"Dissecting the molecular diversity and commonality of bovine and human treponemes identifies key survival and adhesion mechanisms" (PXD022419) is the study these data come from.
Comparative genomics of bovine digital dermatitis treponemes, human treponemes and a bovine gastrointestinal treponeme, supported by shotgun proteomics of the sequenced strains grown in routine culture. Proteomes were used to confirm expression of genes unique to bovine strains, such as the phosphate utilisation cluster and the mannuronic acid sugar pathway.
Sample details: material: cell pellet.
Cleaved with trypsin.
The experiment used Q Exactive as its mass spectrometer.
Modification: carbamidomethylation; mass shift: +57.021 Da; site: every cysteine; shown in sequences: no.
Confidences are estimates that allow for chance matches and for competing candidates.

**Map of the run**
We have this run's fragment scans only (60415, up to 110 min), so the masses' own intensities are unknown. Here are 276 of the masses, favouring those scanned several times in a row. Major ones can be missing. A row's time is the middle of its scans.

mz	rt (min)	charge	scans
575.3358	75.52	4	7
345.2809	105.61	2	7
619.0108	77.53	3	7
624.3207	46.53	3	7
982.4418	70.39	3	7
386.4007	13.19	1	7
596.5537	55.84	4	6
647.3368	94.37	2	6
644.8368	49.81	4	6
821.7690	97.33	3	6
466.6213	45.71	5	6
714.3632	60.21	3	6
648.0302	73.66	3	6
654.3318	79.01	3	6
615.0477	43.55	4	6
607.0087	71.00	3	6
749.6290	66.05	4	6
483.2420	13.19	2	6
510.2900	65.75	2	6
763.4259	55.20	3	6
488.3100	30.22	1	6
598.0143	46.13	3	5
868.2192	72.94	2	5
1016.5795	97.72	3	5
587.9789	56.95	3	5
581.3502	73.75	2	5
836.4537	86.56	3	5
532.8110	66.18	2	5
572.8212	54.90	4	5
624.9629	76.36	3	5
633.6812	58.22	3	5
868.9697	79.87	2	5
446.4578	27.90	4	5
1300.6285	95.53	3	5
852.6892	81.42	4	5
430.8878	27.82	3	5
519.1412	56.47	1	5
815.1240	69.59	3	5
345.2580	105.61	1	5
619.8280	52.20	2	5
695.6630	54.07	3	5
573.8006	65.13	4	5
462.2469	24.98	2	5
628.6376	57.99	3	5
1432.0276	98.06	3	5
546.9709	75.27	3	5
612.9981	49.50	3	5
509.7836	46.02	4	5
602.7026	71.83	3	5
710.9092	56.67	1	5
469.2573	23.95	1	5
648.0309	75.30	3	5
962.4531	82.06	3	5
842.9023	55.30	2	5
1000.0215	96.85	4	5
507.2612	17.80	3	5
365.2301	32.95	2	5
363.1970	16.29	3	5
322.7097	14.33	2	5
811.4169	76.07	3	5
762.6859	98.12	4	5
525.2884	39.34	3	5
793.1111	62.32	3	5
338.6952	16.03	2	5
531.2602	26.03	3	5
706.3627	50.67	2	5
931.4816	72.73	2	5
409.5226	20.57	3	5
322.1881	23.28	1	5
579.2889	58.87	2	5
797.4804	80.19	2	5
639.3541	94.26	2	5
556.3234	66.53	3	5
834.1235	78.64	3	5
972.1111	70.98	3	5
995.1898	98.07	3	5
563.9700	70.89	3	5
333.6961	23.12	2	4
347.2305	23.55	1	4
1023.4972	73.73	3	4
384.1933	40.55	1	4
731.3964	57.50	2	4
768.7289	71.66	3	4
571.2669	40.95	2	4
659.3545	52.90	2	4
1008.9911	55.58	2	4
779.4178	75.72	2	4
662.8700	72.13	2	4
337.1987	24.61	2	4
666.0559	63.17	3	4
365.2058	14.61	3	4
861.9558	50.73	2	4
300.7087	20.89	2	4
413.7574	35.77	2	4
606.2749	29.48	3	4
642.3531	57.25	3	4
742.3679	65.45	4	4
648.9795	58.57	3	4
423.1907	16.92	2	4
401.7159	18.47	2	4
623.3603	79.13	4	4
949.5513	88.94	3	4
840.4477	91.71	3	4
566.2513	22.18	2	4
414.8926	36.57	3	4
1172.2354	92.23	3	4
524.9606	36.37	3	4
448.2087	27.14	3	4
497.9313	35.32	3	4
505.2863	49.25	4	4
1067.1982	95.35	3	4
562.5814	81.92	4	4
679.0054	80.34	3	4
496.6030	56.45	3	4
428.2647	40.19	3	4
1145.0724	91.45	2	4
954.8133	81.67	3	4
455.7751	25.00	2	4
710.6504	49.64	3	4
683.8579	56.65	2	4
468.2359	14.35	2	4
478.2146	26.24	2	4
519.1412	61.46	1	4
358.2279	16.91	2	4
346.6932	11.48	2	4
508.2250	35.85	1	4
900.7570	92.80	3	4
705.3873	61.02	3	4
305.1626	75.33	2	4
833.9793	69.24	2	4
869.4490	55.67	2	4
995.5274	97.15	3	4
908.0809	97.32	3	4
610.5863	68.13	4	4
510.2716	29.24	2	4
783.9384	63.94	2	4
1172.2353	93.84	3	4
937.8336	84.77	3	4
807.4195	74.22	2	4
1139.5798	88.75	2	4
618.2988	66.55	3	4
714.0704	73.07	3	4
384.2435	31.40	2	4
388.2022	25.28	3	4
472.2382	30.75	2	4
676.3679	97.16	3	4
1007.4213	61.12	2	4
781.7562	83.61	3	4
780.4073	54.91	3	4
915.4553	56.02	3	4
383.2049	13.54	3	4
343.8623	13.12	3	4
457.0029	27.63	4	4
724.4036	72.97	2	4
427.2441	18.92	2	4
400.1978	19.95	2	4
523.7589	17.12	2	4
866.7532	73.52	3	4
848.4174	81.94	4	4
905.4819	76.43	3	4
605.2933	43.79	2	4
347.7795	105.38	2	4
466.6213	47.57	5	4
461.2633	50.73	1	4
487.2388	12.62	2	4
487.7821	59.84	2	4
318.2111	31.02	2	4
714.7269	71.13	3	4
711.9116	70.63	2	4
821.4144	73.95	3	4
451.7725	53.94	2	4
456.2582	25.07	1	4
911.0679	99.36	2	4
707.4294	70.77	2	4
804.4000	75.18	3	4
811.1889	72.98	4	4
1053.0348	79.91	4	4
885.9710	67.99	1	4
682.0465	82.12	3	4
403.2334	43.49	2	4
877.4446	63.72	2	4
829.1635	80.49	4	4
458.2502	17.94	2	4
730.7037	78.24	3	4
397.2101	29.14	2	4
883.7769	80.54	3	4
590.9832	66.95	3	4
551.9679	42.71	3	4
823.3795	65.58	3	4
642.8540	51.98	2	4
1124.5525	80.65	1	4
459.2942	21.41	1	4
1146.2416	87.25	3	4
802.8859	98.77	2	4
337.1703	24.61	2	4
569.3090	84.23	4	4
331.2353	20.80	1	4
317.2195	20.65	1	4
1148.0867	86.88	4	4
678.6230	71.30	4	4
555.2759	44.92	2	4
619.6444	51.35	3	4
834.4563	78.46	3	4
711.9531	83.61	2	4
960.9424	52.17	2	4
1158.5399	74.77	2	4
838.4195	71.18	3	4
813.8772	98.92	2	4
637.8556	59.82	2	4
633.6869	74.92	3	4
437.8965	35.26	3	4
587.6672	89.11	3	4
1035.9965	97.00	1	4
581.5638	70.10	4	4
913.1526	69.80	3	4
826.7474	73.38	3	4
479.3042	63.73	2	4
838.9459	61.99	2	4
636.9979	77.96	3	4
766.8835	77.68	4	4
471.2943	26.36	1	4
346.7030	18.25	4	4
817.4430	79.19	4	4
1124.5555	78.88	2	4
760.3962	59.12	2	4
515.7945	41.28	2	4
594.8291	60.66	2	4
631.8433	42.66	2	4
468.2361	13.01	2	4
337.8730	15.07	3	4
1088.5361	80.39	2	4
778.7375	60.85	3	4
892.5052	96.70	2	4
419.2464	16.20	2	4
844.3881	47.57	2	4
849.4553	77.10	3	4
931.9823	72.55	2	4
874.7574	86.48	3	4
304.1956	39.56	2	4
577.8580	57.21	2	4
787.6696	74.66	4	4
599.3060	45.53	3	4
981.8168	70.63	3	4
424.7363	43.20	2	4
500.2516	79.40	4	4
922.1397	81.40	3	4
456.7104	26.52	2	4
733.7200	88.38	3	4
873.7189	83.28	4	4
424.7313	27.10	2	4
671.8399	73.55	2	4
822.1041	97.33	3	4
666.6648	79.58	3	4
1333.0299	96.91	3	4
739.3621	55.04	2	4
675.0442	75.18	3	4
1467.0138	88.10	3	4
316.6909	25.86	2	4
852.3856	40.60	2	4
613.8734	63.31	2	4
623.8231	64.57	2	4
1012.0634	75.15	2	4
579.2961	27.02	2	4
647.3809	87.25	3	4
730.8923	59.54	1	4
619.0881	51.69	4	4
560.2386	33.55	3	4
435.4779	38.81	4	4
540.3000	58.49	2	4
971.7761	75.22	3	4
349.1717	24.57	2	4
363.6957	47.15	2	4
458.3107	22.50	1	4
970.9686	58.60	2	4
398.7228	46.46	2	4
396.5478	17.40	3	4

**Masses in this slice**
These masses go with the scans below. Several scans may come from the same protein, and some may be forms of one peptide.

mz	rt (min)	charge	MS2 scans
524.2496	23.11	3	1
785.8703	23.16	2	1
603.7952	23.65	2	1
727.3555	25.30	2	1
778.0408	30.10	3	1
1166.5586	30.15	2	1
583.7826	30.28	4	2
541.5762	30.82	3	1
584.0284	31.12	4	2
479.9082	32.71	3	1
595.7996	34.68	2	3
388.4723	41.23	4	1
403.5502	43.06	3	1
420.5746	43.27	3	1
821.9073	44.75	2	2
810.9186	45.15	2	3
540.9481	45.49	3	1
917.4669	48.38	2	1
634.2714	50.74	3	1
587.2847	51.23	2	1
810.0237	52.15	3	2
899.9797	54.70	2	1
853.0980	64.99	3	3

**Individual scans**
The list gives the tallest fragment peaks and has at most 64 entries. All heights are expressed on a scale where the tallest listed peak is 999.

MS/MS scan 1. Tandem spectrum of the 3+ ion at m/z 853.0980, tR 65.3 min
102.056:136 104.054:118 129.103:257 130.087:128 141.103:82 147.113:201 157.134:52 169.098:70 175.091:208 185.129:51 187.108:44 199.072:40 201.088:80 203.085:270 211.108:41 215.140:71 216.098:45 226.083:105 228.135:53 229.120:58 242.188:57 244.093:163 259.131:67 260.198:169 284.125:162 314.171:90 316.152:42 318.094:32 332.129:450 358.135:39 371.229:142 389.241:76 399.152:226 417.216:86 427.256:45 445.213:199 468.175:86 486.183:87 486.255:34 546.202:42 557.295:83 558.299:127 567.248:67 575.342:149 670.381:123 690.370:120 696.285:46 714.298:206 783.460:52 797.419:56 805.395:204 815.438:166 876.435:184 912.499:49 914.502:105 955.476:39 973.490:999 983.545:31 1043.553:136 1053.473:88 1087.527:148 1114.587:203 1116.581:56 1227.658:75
Potential peptides:
#1 MAEILKEVEALNENPADDSVEIK [secure]
From: Putative peptidase (ygeY, A0A0B7GUD4, Treponema phagedenis)
Explained peaks: 102.056: imm E, 104.054: imm M, 129.103: y1-H2O, 130.087: y1-NH3, 141.103: PA-CO internal, 147.113: y1, 157.134: AL-CO internal, 169.098: PA internal, 175.091: a2, 185.129: AL internal, 187.108: SV internal, 201.088: AE internal, 203.085: b2, 211.108: EV-H2O internal, 216.098: NE-CO internal, 226.083: NE-H2O internal, 228.135: LN internal, 229.120: EV internal, 242.188: y2-H2O, 244.093: NE internal, 260.198: y2, 284.125: PAD internal, 314.171: AEI internal, 316.152: SVE internal, 318.094: DDS internal, 332.129: b3, 358.135: NEN internal, 371.229: y3-H2O, 389.241: y3, 399.152: PADD internal, 417.216: a4, 427.256: AEIL internal, 445.213: b4, 486.183: PADDS internal, 486.255: KEVE internal, 558.299: b5, 575.342: y5, 690.370: y6, 797.419: b7-H2O, 805.395: y7, 815.438: b7, 876.435: y8, 914.502: b8, 955.476: y9-H2O, 973.490: y9, 1043.553: b9, 1087.527: y10, 1114.587: b10, 1227.658: b11

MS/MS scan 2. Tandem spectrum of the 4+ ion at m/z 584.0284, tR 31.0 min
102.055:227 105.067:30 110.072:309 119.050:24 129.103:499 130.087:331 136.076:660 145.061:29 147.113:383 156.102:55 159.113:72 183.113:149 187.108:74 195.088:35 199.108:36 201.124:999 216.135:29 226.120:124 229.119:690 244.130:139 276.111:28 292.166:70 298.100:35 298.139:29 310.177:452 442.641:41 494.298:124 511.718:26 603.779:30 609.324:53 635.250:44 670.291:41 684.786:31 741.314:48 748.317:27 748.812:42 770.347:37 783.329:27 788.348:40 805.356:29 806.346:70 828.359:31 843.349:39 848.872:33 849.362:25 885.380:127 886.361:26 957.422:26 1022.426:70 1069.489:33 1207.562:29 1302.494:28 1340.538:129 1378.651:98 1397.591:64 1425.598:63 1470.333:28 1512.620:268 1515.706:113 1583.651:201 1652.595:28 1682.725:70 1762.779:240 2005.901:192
Potential peptides:
#1 VEVSGVSCHGSAPERGDN(deam)AIYK [probable]
From: Putative peptidase (ygeY, A0A0B7GUD4, Treponema phagedenis)
Explained peaks: 102.055: imm E, 110.072: imm H, 129.103: y1-H2O, 130.087: y1-NH3, 136.076: imm Y, 145.061: SG internal, 147.113: y1, 159.113: VS-CO internal, 187.108: VS internal, 195.088: HG internal, 201.124: a2, 226.120: VSG-H2O internal, 229.119: b2, 244.130: VSG internal, 292.166: y2-H2O, 298.139: APE internal, 310.177: y2, 494.298: y4, 609.324: y5, 1378.651: y13, 1515.706: y14, 1762.779: y16, 2005.901: y19

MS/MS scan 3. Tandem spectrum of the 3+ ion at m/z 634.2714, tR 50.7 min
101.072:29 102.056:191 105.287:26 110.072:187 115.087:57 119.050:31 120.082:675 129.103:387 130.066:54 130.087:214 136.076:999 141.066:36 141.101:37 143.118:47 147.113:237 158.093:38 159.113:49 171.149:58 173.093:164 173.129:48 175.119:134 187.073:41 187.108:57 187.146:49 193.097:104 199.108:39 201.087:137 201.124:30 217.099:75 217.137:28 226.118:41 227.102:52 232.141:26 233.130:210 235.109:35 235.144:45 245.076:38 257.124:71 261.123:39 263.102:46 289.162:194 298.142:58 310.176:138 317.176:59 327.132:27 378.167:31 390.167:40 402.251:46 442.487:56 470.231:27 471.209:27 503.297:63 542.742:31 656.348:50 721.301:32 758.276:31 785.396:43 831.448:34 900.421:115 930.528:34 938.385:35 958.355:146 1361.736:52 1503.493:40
Potential peptides:
#1 FDPYEGYEDEH(ox)TIGGR [probable]
From: Putative peptidase (ygeY, A0A0B7GUD4, Treponema phagedenis)
Explained peaks: 102.056: imm E, 110.072: imm H, 120.082: imm F, 136.076: imm Y, 158.093: y1-NH3, 175.119: y1, 187.073: EG internal, 232.141: y2, 233.130: PY-CO internal, 235.109: a2, 245.076: ED internal, 261.123: PY internal, 263.102: b2, 289.162: y3, 390.167: PYE internal, 402.251: y4, 503.297: y5, 656.348: y6, 785.396: y7, 900.421: y8

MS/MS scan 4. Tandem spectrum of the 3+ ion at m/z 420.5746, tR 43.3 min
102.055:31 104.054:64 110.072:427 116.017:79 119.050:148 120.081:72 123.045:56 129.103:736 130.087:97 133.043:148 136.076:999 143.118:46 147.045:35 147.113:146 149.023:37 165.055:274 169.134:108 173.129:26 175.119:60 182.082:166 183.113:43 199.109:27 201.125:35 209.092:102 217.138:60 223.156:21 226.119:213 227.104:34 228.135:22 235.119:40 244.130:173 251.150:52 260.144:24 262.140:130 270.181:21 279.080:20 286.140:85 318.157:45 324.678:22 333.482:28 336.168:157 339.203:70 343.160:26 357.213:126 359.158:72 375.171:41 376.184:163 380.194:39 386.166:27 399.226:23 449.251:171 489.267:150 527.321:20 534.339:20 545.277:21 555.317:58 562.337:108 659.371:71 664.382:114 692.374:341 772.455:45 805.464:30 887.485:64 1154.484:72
Potential peptides:
#1 IMKDLGLLNDK [uncertain]
#2 IMKDLGILNDK [uncertain]
From: Putative peptidase (ygeY, A0A0B7GUD4, Treponema phagedenis)
Explained peaks for the first candidate: 104.054: imm M, 129.103: y1-H2O, 130.087: y1-NH3, 147.113: y1, 217.138: a2, 244.130: y2-H2O, 262.140: y2, 359.158: y3-NH3, 376.184: y3, 489.267: y4, 659.371: y6, 772.455: y7, 887.485: y8

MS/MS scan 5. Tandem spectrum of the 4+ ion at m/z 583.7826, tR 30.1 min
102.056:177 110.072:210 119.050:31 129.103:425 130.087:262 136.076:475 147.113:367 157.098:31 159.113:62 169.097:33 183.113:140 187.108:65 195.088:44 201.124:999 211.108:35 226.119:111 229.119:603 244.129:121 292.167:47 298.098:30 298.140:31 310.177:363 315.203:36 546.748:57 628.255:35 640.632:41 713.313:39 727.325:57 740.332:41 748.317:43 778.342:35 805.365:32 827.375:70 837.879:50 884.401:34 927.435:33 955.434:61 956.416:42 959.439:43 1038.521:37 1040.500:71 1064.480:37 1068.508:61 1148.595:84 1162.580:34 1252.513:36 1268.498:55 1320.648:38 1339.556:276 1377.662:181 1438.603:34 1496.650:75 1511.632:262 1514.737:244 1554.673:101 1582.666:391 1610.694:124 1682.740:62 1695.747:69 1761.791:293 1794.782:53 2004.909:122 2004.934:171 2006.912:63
Against scan 2, this peptide measures about 0.98 Da lighter. The peaks in common include that scan's b2, y1 and y2. Moved by the same mass: that scan's y13 to 1377.662, y14 to 1514.737, y16 to 1761.791, y19 to 2004.909.
Potential peptides:
#1 VEVSGVSCHGSAPERGDNAIYK [secure]
From: Putative peptidase (ygeY, A0A0B7GUD4, Treponema phagedenis)
Explained peaks: 102.056: imm E, 110.072: imm H, 129.103: y1-H2O, 130.087: y1-NH3, 136.076: imm Y, 147.113: y1, 157.098: GV internal, 159.113: VS-CO internal, 169.097: AP internal, 187.108: VS internal, 195.088: HG internal, 201.124: a2, 211.108: b2-H2O, 226.119: VSG-H2O internal, 229.119: b2, 244.129: VSG internal, 298.098: CH internal, 298.140: APE internal, 310.177: y2, 805.365: b16(2+), 837.879: y15(2+), 927.435: a9, 955.434: b9, 959.439: y18(2+), 1162.580: y10, 1320.648: y12, 1377.662: y13, 1514.737: y14, 1761.791: y16, 2004.909: y19

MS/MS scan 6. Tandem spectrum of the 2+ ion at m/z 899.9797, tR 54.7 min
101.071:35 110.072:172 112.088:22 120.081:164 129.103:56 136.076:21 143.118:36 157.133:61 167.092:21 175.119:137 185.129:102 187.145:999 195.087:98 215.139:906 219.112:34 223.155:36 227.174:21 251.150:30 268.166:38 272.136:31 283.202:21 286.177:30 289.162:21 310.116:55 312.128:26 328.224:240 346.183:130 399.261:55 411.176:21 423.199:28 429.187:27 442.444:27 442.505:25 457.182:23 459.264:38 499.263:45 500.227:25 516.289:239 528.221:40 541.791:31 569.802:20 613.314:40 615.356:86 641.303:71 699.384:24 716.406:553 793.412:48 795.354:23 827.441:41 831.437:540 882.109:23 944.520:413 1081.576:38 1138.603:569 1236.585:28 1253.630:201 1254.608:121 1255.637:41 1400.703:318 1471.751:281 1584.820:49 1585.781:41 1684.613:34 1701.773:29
Potential peptides:
#1 TIIAFDGHIDTVGIGNR [secure]
From: Putative peptidase (ygeY, A0A0B7GUD4, Treponema phagedenis)
Explained peaks: 110.072: imm H, 112.088: imm R-NH3, 120.081: imm F, 157.133: IA-CO internal, 167.092: GH-CO internal, 175.119: y1, 185.129: IA internal, 187.145: a2, 195.087: GH internal, 215.139: b2, 219.112: AF internal, 223.155: HI-CO internal, 227.174: II internal, 251.150: HI internal, 272.136: y2-NH3, 289.162: y2, 310.116: DGH internal, 328.224: b3, 346.183: y3, 399.261: b4, 423.199: DGHI internal, 457.182: FDGH internal, 459.264: y4, 499.263: y5-NH3, 516.289: y5, 569.802: y11(2+), 615.356: y6, 699.384: y7-NH3, 716.406: y7, 831.437: y8, 944.520: y9, 1081.576: y10, 1138.603: y11, 1236.585: y12-NH3, 1253.630: y12, 1400.703: y13, 1584.820: y15

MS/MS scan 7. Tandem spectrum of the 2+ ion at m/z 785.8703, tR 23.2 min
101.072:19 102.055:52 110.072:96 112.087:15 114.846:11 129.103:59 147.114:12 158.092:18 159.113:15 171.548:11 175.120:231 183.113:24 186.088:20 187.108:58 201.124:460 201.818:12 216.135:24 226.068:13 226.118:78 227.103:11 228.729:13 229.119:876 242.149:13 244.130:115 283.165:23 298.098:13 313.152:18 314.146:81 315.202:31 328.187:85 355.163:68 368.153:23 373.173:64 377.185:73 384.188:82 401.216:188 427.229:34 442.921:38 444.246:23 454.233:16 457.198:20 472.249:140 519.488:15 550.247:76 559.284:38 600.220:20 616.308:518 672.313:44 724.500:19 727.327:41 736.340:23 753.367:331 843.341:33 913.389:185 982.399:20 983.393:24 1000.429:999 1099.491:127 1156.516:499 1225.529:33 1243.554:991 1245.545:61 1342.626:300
Compared with scan 5, the neutral mass is about 761.38 Da lighter. The peaks in common include scan 5's b2. Shifted by that mass, divided by the ion's charge: that scan's y12 to 559.284 (y5 here), y14 to 753.367 (y7 here), y15(2+) to 457.198 (y8(2+) here), y16 to 1000.429 (y9 here), y19 to 1243.554 (y12 here).
Potential peptides:
#1 VEVSGVSCHGSAPER [secure]
From: Putative peptidase (ygeY, A0A0B7GUD4, Treponema phagedenis)
Explained peaks: 102.055: imm E, 110.072: imm H, 112.087: imm R-NH3, 158.092: y1-NH3, 159.113: VS-CO internal, 175.120: y1, 187.108: VS internal, 201.124: a2, 226.118: VSG-H2O internal, 227.103: PE internal, 229.119: b2, 244.130: VSG internal, 298.098: CH internal, 313.152: GSAP internal, 328.187: b3, 373.173: EVSG internal, 377.185: y7(2+), 384.188: y3-NH3, 401.216: y3, 454.233: b5-H2O, 457.198: y8(2+), 550.247: b11(2+), 559.284: y5, 616.308: y6, 727.327: y14-H2O(2+), 736.340: y14(2+), 753.367: y7, 913.389: y8, 983.393: y9-NH3, 1000.429: y9, 1099.491: b11, 1156.516: y11, 1225.529: y12-H2O, 1243.554: y12, 1342.626: y13

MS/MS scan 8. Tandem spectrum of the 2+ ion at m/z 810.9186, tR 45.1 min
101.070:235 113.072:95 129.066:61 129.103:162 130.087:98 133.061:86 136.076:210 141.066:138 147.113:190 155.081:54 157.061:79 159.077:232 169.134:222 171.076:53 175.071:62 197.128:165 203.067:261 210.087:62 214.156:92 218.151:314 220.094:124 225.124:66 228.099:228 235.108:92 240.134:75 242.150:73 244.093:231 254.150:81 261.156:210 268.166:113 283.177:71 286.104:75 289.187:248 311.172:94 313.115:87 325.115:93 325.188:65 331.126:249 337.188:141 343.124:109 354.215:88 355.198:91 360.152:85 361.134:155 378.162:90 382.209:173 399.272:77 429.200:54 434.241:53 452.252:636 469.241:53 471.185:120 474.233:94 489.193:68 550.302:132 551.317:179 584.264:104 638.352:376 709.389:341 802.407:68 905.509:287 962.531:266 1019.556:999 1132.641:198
Potential peptides:
#1 GTSDQLGGPVASVYAAK [secure]
From: Putative peptidase (ygeY, A0A0B7GUD4, Treponema phagedenis)
Explained peaks: 101.070: imm Q, 129.103: y1-H2O, 130.087: y1-NH3, 136.076: imm Y, 141.066: b2-H2O, 147.113: y1, 155.081: GP internal, 159.077: b2, 169.134: PV-CO internal, 175.071: SD-CO internal, 197.128: PV internal, 203.067: SD internal, 214.156: QL-CO internal, 218.151: y2, 228.099: b3-H2O, 235.108: YA internal, 242.150: QL internal, 244.093: DQ internal, 254.150: GPV internal, 268.166: PVA internal, 289.187: y3, 311.172: GGPV internal, 313.115: SDQ-H2O internal, 325.188: LGGP internal, 331.126: SDQ internal, 343.124: b4-H2O, 355.198: PVAS internal, 361.134: b4, 434.241: y4-H2O, 452.252: y4, 471.185: b5-H2O, 489.193: b5, 551.317: y5, 584.264: b6-H2O, 638.352: y6, 709.389: y7, 802.407: precursor-NH3(2+), 905.509: y9, 962.531: y10, 1019.556: y11, 1132.641: y12

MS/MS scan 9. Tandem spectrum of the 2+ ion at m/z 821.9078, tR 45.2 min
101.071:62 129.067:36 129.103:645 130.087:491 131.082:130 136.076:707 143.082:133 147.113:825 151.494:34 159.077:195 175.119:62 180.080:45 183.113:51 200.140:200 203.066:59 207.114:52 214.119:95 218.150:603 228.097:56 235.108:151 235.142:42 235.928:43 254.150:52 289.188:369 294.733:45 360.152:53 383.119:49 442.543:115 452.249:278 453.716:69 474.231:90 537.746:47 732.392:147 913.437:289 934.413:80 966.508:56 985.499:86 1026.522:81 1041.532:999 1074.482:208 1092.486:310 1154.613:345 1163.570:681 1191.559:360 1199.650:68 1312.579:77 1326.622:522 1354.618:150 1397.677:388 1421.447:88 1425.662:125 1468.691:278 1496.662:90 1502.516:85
Compared with scan 8, the neutral mass is about 21.98 Da heavier. Shared peaks include scan 8's b2, y1, y2, y3 and y4. Shifted by that mass: that scan's b4 to 383.119.
Potential peptides:
#1 GTSDQLGGPVASVYAAK, carrying a sodium ion in place of a proton (+21.982 Da) at an undetermined site [probable]
From: Putative peptidase (ygeY, A0A0B7GUD4, Treponema phagedenis)
Explained peaks: 101.071: imm Q, 129.103: y1-H2O, 130.087: y1-NH3, 131.082: a2, 136.076: imm Y, 143.082: AA internal, 147.113: y1, 159.077: b2, 200.140: y2-H2O, 207.114: YA-CO internal, 218.150: y2, 228.097: b3-H2O, 235.108: YA internal, 254.150: GPV internal, 289.188: y3, 383.119: b4, 452.249: y4, 934.413: b10, 1074.482: b12-H2O, 1092.486: b12, 1163.570: a13, 1191.559: b13, 1326.622: a14, 1354.618: b14, 1397.677: y14, 1425.662: b15

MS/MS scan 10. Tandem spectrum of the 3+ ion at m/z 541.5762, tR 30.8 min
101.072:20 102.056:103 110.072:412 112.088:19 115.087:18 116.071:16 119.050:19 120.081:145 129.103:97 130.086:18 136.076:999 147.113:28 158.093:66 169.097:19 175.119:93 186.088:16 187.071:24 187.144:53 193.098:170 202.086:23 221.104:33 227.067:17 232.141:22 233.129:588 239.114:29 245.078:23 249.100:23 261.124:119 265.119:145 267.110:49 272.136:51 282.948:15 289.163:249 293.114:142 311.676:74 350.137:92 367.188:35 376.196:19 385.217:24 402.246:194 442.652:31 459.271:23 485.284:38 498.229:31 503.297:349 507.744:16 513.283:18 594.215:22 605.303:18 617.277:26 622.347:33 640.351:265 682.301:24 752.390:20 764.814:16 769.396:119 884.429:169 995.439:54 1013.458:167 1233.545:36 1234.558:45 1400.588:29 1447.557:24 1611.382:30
Compared with scan 3, this peptide measures about 278.09 Da lighter. Shared peaks include that scan's y1, y2, y3, y4 and y5.
Potential peptides:
#1 PYEGYEDEHTIGGR [secure]
From: Putative peptidase (ygeY, A0A0B7GUD4, Treponema phagedenis)
Explained peaks: 102.056: imm E, 110.072: imm H, 112.088: imm R-NH3, 136.076: imm Y, 158.093: y1-NH3, 175.119: y1, 187.071: EG internal, 221.104: HT-H2O internal, 227.067: ED-H2O internal, 232.141: y2, 233.129: a2, 239.114: HT internal, 245.078: ED internal, 249.100: EH-H2O internal, 261.124: b2, 265.119: YE-CO internal, 267.110: EH internal, 272.136: y3-NH3, 289.163: y3, 293.114: YE internal, 311.676: y6-H2O(2+), 350.137: YEG internal, 376.196: y7-H2O(2+), 385.217: y4-NH3, 402.246: y4, 485.284: y5-H2O, 498.229: y9-H2O(2+), 503.297: y5, 617.277: y11(2+), 622.347: y6-H2O, 640.351: y6, 769.396: y7, 884.429: y8, 995.439: y9-H2O, 1013.458: y9, 1233.545: y11, 1234.558: y11+i

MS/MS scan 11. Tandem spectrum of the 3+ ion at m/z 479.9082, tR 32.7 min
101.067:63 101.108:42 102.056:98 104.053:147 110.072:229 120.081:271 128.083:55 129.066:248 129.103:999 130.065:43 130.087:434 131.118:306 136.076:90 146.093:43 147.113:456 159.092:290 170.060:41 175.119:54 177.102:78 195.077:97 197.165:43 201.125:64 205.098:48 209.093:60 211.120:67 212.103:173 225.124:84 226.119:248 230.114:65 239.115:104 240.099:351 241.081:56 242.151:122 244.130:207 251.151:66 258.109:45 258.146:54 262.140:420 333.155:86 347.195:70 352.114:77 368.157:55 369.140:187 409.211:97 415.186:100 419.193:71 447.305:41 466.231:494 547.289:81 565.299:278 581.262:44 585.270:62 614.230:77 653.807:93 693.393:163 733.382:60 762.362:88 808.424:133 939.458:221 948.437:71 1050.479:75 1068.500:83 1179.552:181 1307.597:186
Potential peptides:
#1 IQQEMDKVGFDK [secure]
From: Putative peptidase (ygeY, A0A0B7GUD4, Treponema phagedenis)
Explained peaks: 101.108: imm K, 102.056: imm E, 104.053: imm M, 120.081: imm F, 129.103: y1-H2O, 130.087: y1-NH3, 147.113: y1, 177.102: GF-CO internal, 205.098: GF internal, 225.124: b2-NH3, 230.114: QE-CO internal, 240.099: QE-H2O internal, 242.151: b2, 244.130: y2-H2O, 258.109: QE internal, 262.140: y2, 409.211: y3, 419.193: VGFD internal, 466.231: y4, 547.289: y5-H2O, 565.299: y5, 653.807: y11-H2O(2+), 693.393: y6, 808.424: y7, 939.458: y8, 1068.500: y9, 1307.597: y11-NH3

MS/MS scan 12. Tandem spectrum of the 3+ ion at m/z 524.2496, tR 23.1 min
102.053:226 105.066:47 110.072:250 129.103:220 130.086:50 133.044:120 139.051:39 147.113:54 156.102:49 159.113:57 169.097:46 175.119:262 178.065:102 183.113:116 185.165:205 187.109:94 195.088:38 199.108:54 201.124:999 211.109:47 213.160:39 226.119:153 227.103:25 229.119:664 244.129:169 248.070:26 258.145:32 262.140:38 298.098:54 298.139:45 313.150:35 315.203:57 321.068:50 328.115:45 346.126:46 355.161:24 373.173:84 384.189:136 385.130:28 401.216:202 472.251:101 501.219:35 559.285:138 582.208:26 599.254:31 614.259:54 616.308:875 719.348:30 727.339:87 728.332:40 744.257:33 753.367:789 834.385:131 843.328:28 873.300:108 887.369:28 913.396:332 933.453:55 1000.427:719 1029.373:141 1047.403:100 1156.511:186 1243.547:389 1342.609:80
Same neutral mass as scan 7, in a different charge state and at about the same time. Recurring here: that scan's y5, y6, y7, y8, y9, y11, y12 and y13.
Potential peptides:
#1 VEVSGVSCHGSAPER [secure]
From: Putative peptidase (ygeY, A0A0B7GUD4, Treponema phagedenis)
Explained peaks: 110.072: imm H, 133.044: imm C(cam), 159.113: VS-CO internal, 169.097: AP internal, 175.119: y1, 187.109: VS internal, 195.088: HG internal, 199.108: PE-CO internal, 201.124: a2, 211.109: b2-H2O, 226.119: VSG-H2O internal, 227.103: PE internal, 229.119: b2, 244.129: VSG internal, 248.070: SC internal, 298.098: CH internal, 298.139: APE internal, 313.150: GSAP internal, 373.173: EVSG internal, 384.189: y3-NH3, 385.130: SCH internal, 401.216: y3, 472.251: y4, 559.285: y5, 616.308: y6, 753.367: y7, 913.396: y8, 1000.427: y9, 1156.511: y11, 1243.547: y12, 1342.609: y13

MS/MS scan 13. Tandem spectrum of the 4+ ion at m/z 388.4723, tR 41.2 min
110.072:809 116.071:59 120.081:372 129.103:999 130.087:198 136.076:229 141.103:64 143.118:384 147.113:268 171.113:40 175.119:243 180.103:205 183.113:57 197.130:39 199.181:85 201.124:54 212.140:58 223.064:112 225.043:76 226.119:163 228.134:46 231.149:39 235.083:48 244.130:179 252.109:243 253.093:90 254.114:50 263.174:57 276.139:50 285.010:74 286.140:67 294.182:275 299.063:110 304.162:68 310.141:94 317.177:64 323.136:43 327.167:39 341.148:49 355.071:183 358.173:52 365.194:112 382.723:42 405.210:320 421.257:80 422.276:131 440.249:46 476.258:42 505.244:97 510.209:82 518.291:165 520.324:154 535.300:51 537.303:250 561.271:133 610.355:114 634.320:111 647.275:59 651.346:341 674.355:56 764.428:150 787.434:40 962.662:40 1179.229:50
Potential peptides:
#1 IM(ox)KDLGLLNDKFK [secure]
From: Putative peptidase (ygeY, A0A0B7GUD4, Treponema phagedenis)
Explained peaks: 120.081: imm F, 129.103: y1-H2O, 130.087: y1-NH3, 147.113: y1, 197.130: b2-CH4SO, 286.140: DLG internal, 294.182: y2, 317.177: y5-H2O(2+), 358.173: NDK internal, 382.723: y6(2+), 422.276: y3, 440.249: b4-CH4SO, 505.244: NDKF internal, 537.303: y4, 610.355: b6-CH4SO, 634.320: y5-NH3, 651.346: y5, 674.355: b6, 764.428: y6, 787.434: b7

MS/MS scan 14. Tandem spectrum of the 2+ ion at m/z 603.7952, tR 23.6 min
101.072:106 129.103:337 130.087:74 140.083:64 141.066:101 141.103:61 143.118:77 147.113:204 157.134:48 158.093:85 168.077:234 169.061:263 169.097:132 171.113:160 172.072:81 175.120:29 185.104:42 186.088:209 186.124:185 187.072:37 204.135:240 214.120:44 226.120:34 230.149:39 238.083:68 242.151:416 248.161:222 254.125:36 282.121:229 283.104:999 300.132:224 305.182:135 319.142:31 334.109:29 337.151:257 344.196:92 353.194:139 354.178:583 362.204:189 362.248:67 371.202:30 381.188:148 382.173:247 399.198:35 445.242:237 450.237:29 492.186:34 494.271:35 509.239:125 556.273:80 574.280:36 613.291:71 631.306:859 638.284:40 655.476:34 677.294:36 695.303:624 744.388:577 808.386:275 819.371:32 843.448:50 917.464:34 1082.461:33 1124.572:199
Potential peptides:
#1 QGNVLGEM(ox)GTGK [secure]
From: Putative peptidase (ygeY, A0A0B7GUD4, Treponema phagedenis)
Explained peaks: 101.072: a1, 129.103: y1-H2O, 130.087: y1-NH3, 143.118: LG-CO internal, 147.113: y1, 158.093: a2, 168.077: b2-H2O, 169.061: b2-NH3, 171.113: LG internal, 172.072: GN internal, 186.088: b2, 186.124: y2-H2O, 187.072: GE internal, 204.135: y2, 214.120: NV internal, 282.121: b3-H2O, 283.104: b3-NH3, 300.132: b3, 305.182: y3, 334.109: GEM(ox) internal, 344.196: y4-H2O, 362.204: y4, 371.202: a4, 381.188: b4-H2O, 382.173: b4-NH3, 399.198: b4, 445.242: y5-CH4SO, 494.271: b5-H2O, 509.239: y5, 574.280: y6-CH4SO, 631.306: y7-CH4SO, 638.284: y6, 677.294: y7-H2O, 695.303: y7, 744.388: y8-CH4SO, 808.386: y8

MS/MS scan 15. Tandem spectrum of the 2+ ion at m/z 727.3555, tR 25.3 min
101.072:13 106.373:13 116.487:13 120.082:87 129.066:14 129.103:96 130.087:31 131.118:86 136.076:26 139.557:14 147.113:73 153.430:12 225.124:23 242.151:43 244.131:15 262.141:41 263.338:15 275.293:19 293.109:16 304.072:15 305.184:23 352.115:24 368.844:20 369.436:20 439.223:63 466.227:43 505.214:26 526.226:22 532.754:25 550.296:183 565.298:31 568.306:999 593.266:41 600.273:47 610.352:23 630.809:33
Against scan 11, the neutral mass is about 15.99 Da heavier. Shared peaks include scan 11's b2, y1, y2, y4 and y5.
Potential peptides:
#1 IQQEM(ox)DKVGFDK [probable]
From: Putative peptidase (ygeY, A0A0B7GUD4, Treponema phagedenis)
Explained peaks: 101.072: imm Q, 120.082: imm F, 129.103: y1-H2O, 130.087: y1-NH3, 147.113: y1, 225.124: b2-NH3, 242.151: b2, 244.131: y2-H2O, 262.141: y2, 466.227: y4, 565.298: y5

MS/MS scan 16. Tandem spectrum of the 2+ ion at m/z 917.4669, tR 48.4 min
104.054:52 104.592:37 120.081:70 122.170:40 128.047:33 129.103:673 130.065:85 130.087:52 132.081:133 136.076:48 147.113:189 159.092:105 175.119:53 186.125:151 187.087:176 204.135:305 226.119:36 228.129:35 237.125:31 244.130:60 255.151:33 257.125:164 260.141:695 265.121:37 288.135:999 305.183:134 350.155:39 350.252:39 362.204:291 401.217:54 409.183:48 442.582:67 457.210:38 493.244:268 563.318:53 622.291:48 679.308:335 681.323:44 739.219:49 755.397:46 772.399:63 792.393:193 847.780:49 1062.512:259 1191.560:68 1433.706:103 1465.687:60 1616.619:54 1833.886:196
Compared with scan 14, this peptide measures about 627.34 Da heavier. The peaks in common include that scan's y1, y2, y3 and y4.
Potential peptides:
#1 TWIDKQGNVLGEMGTGK [secure]
From: Putative peptidase (ygeY, A0A0B7GUD4, Treponema phagedenis)
Explained peaks: 104.054: imm M, 129.103: y1-H2O, 130.087: y1-NH3, 147.113: y1, 159.092: imm W, 186.125: y2-H2O, 204.135: y2, 244.130: DK internal, 260.141: a2, 288.135: b2, 305.183: y3, 362.204: y4, 401.217: b3, 493.244: y5, 622.291: y6, 679.308: y7, 772.399: b6, 792.393: y8, 1433.706: y14

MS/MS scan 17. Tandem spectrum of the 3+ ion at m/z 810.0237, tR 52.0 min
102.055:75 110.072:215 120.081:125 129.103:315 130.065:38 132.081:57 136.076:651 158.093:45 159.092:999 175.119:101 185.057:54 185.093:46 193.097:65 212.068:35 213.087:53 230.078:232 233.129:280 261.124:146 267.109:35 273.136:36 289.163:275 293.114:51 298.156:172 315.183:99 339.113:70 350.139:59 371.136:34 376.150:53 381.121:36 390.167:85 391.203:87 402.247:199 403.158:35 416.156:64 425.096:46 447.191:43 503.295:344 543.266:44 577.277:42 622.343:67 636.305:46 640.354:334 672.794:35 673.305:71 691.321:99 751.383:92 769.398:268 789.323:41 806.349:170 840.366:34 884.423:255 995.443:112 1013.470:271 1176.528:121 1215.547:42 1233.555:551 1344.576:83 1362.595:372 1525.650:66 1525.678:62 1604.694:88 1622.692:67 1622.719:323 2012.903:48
Relative to scan 10, this peptide measures about 805.34 Da heavier. The peaks in common include scan 10's y3, y4, y5, y6, y7, y8, y9 and y11.
Potential peptides:
#1 DNWKFDPYEGYEDEHTIGGR [secure]
From: Putative peptidase (ygeY, A0A0B7GUD4, Treponema phagedenis)
Explained peaks: 102.055: imm E, 110.072: imm H, 120.081: imm F, 136.076: imm Y, 158.093: y1-NH3, 159.092: imm W, 175.119: y1, 185.093: DP-CO internal, 212.068: b2-H2O, 213.087: DP internal, 230.078: b2, 233.129: PY-CO internal, 261.124: PY internal, 267.109: EH internal, 289.163: y3, 293.114: YE internal, 315.183: WK internal, 376.150: DPY internal, 390.167: PYE internal, 402.247: y4, 416.156: b3, 447.191: PYEG internal, 503.295: y5, 577.277: WKFD internal, 622.343: y6-H2O, 640.354: y6, 672.794: y12-H2O(2+), 673.305: b5-H2O, 691.321: b5, 751.383: y7-H2O, 769.398: y7, 789.323: b6-NH3, 806.349: b6, 884.423: y8, 1013.470: y9, 1176.528: y10, 1215.547: y11-H2O, 1233.555: y11, 1344.576: y12-H2O, 1362.595: y12, 1525.650: y13, 1604.694: y14-H2O, 1622.719: y14, 2012.903: y17

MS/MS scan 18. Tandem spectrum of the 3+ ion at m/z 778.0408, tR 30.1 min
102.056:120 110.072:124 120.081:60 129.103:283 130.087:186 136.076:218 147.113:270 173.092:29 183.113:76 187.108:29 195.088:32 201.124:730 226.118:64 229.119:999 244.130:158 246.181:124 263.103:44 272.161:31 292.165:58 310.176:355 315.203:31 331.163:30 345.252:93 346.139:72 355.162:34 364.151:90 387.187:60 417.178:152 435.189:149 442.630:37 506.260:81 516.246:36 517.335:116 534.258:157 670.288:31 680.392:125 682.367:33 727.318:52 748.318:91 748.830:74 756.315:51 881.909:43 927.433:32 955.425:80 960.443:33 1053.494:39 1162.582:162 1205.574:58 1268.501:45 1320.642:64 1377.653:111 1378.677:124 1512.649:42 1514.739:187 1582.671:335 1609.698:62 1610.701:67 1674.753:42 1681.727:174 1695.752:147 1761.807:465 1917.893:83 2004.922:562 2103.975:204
Same neutral mass as scan 5, in a different charge state and at about the same time. The peaks in common include scan 5's y1, y2, y10, y12, y13, y14, y16 and y19.
Potential peptides:
#1 VEVSGVSCHGSAPERGDNAIYK [secure]
From: Putative peptidase (ygeY, A0A0B7GUD4, Treponema phagedenis)
Explained peaks: 102.056: imm E, 110.072: imm H, 129.103: y1-H2O, 130.087: y1-NH3, 136.076: imm Y, 147.113: y1, 187.108: VS internal, 195.088: HG internal, 201.124: a2, 226.118: VSG-H2O internal, 229.119: b2, 244.130: VSG internal, 292.165: y2-H2O, 310.176: y2, 331.163: SGVS internal, 927.433: a9, 955.425: b9, 1162.582: y10, 1320.642: y12, 1377.653: y13, 1514.739: y14, 1674.753: y15, 1761.807: y16, 1917.893: y18, 2004.922: y19, 2103.975: y20

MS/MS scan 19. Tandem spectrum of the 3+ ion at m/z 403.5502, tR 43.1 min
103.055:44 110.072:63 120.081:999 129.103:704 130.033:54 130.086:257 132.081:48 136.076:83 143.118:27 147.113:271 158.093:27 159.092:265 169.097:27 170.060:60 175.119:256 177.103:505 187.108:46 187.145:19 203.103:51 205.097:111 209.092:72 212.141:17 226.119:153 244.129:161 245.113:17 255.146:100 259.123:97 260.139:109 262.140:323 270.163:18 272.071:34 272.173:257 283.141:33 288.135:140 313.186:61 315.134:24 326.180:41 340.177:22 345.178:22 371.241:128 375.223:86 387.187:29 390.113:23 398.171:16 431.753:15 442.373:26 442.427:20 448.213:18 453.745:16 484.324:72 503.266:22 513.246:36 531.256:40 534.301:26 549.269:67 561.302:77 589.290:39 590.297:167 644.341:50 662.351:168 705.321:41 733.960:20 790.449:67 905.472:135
Potential peptides:
#1 VGFDKTWIDK [secure]
From: Putative peptidase (ygeY, A0A0B7GUD4, Treponema phagedenis)
Explained peaks: 120.081: imm F, 129.103: a2, 130.086: y1-NH3, 147.113: y1, 159.092: imm W, 177.103: GF-CO internal, 205.097: GF internal, 244.129: y2-H2O, 245.113: y2-NH3, 260.139: TW-CO internal, 262.140: y2, 288.135: TW internal, 345.178: DKT internal, 375.223: y3, 531.256: DKTW internal, 561.302: y4, 644.341: y5-H2O, 662.351: y5, 790.449: y6, 905.472: y7

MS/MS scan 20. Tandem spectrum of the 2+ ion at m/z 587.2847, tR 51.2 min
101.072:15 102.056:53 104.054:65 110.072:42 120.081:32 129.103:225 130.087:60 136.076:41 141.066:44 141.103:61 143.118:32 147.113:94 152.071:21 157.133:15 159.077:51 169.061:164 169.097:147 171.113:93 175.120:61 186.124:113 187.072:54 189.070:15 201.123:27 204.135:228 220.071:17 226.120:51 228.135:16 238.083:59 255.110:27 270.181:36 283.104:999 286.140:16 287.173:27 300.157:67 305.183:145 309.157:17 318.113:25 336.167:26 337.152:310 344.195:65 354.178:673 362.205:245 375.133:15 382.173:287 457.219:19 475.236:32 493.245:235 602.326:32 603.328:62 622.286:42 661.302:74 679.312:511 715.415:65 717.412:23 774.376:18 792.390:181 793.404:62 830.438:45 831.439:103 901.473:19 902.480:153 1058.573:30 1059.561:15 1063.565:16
Compared with scan 14, the neutral mass is about 33.02 Da lighter. Shared peaks include that scan's y1, y2, y3 and y4.
Potential peptides:
#1 (pyro)-QGNVLGEMGTGK [secure]
From: Putative peptidase (ygeY, A0A0B7GUD4, Treponema phagedenis)
Explained peaks: 101.072: imm Q, 102.056: imm E, 104.054: imm M, 129.103: y1-H2O, 130.087: y1-NH3, 141.066: a2, 147.113: y1, 159.077: GT internal, 169.061: b2, 186.124: y2-H2O, 187.072: GE internal, 189.070: MG internal, 204.135: y2, 255.110: a3, 283.104: b3, 287.173: y3-H2O, 300.157: LGE internal, 305.183: y3, 318.113: GEM internal, 344.195: y4-H2O, 354.178: a4, 362.205: y4, 375.133: GEMG internal, 382.173: b4, 475.236: y5-H2O, 493.245: y5, 622.286: y6, 661.302: y7-H2O, 679.312: y7, 774.376: y8-H2O, 792.390: y8
Likely co-fragmented peptide: LGVADIAEQVR (2+), giving 171.113: b2, 175.120: y1, 270.181: b3, 602.326: y5, 715.415: y6, 830.438: y7, 901.473: y8

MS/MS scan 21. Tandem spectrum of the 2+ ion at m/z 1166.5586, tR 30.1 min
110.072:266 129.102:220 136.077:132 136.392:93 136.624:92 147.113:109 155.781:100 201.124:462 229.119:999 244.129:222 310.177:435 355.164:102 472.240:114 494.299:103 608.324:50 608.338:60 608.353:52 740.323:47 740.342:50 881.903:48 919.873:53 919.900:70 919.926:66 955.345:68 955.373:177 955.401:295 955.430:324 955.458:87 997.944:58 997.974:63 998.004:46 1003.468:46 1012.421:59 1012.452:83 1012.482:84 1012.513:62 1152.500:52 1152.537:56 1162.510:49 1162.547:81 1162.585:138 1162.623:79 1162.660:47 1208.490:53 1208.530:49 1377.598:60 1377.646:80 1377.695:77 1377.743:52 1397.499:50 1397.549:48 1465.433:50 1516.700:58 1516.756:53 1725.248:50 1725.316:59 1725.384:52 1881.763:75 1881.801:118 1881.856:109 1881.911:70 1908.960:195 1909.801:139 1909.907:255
Same neutral mass as scan 5, in a different charge state and at about the same time. The peaks in common include that scan's b2, b9, y1, y2 and y10.
Potential peptides:
#1 VEVSGVSCHGSAPERGDNAIYK [probable]
From: Putative peptidase (ygeY, A0A0B7GUD4, Treponema phagedenis)
Explained peaks: 110.072: imm H, 129.102: y1-H2O, 136.077: imm Y, 147.113: y1, 201.124: a2, 229.119: b2, 244.129: VSG internal, 310.177: y2, 472.240: b5, 494.299: y4, 608.338: y5, 919.900: b18(2+), 955.430: b9, 1003.468: b20-NH3(2+), 1012.452: b10, 1152.500: b12-H2O, 1162.585: y10, 1377.695: y13

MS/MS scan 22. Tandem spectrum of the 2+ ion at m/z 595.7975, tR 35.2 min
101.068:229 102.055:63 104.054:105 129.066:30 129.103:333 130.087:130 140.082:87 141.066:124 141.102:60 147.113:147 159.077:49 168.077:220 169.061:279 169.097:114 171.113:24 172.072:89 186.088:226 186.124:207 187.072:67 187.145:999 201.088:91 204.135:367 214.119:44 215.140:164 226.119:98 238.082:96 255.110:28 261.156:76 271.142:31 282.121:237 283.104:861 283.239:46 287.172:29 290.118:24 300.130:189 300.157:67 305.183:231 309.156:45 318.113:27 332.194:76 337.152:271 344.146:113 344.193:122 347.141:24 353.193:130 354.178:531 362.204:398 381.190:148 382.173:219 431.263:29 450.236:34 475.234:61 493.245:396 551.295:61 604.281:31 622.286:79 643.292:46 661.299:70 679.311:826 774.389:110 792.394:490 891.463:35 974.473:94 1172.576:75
Compared with scan 14, the neutral mass is about 16.00 Da lighter. The peaks in common include that scan's b2, b3, y1, y2, y3 and y4. Shifted by that mass: scan 14's y5 to 493.245, y6 to 622.286, y7 to 679.311, y8 to 792.394.
Potential peptides:
#1 QGNVLGEMGTGK [secure]
From: Putative peptidase (ygeY, A0A0B7GUD4, Treponema phagedenis)
Explained peaks: 102.055: imm E, 104.054: imm M, 129.103: y1-H2O, 130.087: y1-NH3, 141.066: GT-H2O internal, 147.113: y1, 159.077: GT internal, 168.077: b2-H2O, 169.061: b2-NH3, 171.113: LG internal, 172.072: GN internal, 186.088: b2, 186.124: y2-H2O, 187.072: GE internal, 204.135: y2, 214.119: NV internal, 271.142: GNV internal, 282.121: b3-H2O, 283.104: b3-NH3, 287.172: y3-H2O, 290.118: MGT internal, 300.130: b3, 300.157: LGE internal, 305.183: y3, 318.113: GEM internal, 344.193: y4-H2O, 347.141: MGTG internal, 362.204: y4, 381.190: b4-H2O, 382.173: b4-NH3, 475.234: y5-H2O, 493.245: y5, 551.295: b6-H2O, 604.281: y6-H2O, 622.286: y6, 661.299: y7-H2O, 679.311: y7, 774.389: y8-H2O, 792.394: y8, 891.463: y9

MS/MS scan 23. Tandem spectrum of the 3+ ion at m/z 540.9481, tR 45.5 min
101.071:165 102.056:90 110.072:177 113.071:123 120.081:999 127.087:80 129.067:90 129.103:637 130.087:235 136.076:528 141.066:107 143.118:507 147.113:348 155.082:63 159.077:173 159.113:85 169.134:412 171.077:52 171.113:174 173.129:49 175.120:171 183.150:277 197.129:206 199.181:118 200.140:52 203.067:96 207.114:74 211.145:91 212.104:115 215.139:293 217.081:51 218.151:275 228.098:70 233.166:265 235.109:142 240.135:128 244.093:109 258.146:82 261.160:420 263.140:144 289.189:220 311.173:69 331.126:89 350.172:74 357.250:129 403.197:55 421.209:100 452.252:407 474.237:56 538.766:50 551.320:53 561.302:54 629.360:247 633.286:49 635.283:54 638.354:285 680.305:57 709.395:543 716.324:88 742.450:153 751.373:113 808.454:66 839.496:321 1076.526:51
Same neutral mass as scan 8, in a different charge state and at about the same time. Recurring here: that scan's b2, y1, y2, y3, y4, y5, y6 and y7.
Potential peptides:
#1 GTSDQLGGPVASVYAAK [secure]
From: Putative peptidase (ygeY, A0A0B7GUD4, Treponema phagedenis)
Explained peaks: 101.071: imm Q, 129.103: y1-H2O, 130.087: y1-NH3, 136.076: imm Y, 141.066: b2-H2O, 147.113: y1, 159.077: b2, 200.140: y2-H2O, 212.104: GGP internal, 218.151: y2, 228.098: b3-H2O, 240.135: VAS-H2O internal, 258.146: VAS internal, 289.189: y3, 311.173: GGPV internal, 331.126: SDQ internal, 350.172: SVY internal, 421.209: ASVY internal, 452.252: y4, 551.320: y5, 638.354: y6, 709.395: y7, 716.324: b8, 808.454: y8

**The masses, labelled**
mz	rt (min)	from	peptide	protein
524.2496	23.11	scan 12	VEVSGVSCHGSAPER	ygeY
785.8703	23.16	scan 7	VEVSGVSCHGSAPER	ygeY
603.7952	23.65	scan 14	QGNVLGEM(ox)GTGK	ygeY
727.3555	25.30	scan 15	IQQEM(ox)DKVGFDK	ygeY
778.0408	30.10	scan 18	VEVSGVSCHGSAPERGDNAIYK	ygeY
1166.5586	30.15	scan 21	VEVSGVSCHGSAPERGDNAIYK	ygeY
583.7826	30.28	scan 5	VEVSGVSCHGSAPERGDNAIYK	ygeY
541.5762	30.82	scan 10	PYEGYEDEHTIGGR	ygeY
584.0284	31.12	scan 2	VEVSGVSCHGSAPERGDN(deam)AIYK	ygeY
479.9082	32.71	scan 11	IQQEMDKVGFDK	ygeY
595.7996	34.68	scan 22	QGNVLGEMGTGK	ygeY
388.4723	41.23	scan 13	IM(ox)KDLGLLNDKFK	ygeY
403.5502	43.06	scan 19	VGFDKTWIDK	ygeY
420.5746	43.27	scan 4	IMKDLGLLNDK (I or L uncertain)	ygeY
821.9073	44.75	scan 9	GTSDQLGGPVASVYAAK plus a sodium ion in place of a proton (+21.982 Da), site not determined	ygeY
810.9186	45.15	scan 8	GTSDQLGGPVASVYAAK	ygeY
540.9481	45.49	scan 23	GTSDQLGGPVASVYAAK	ygeY
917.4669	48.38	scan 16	TWIDKQGNVLGEMGTGK	ygeY
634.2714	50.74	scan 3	FDPYEGYEDEH(ox)TIGGR	ygeY
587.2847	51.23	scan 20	(pyro)-QGNVLGEMGTGK	ygeY
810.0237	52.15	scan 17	DNWKFDPYEGYEDEHTIGGR	ygeY
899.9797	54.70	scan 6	TIIAFDGHIDTVGIGNR	ygeY
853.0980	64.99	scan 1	MAEILKEVEALNENPADDSVEIK	ygeY

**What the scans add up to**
- Scans 1, 2, 3, 4, 5, 6, 7, 8, 9, 10, 11, 12, 13, 14, 15, 16, 17, 18, 19, 20, 21, 22 and 23: 14 peptides of Putative peptidase (ygeY, A0A0B7GUD4, Treponema phagedenis). These scans cover residues 44-139 and 192-236 of its 440 residues.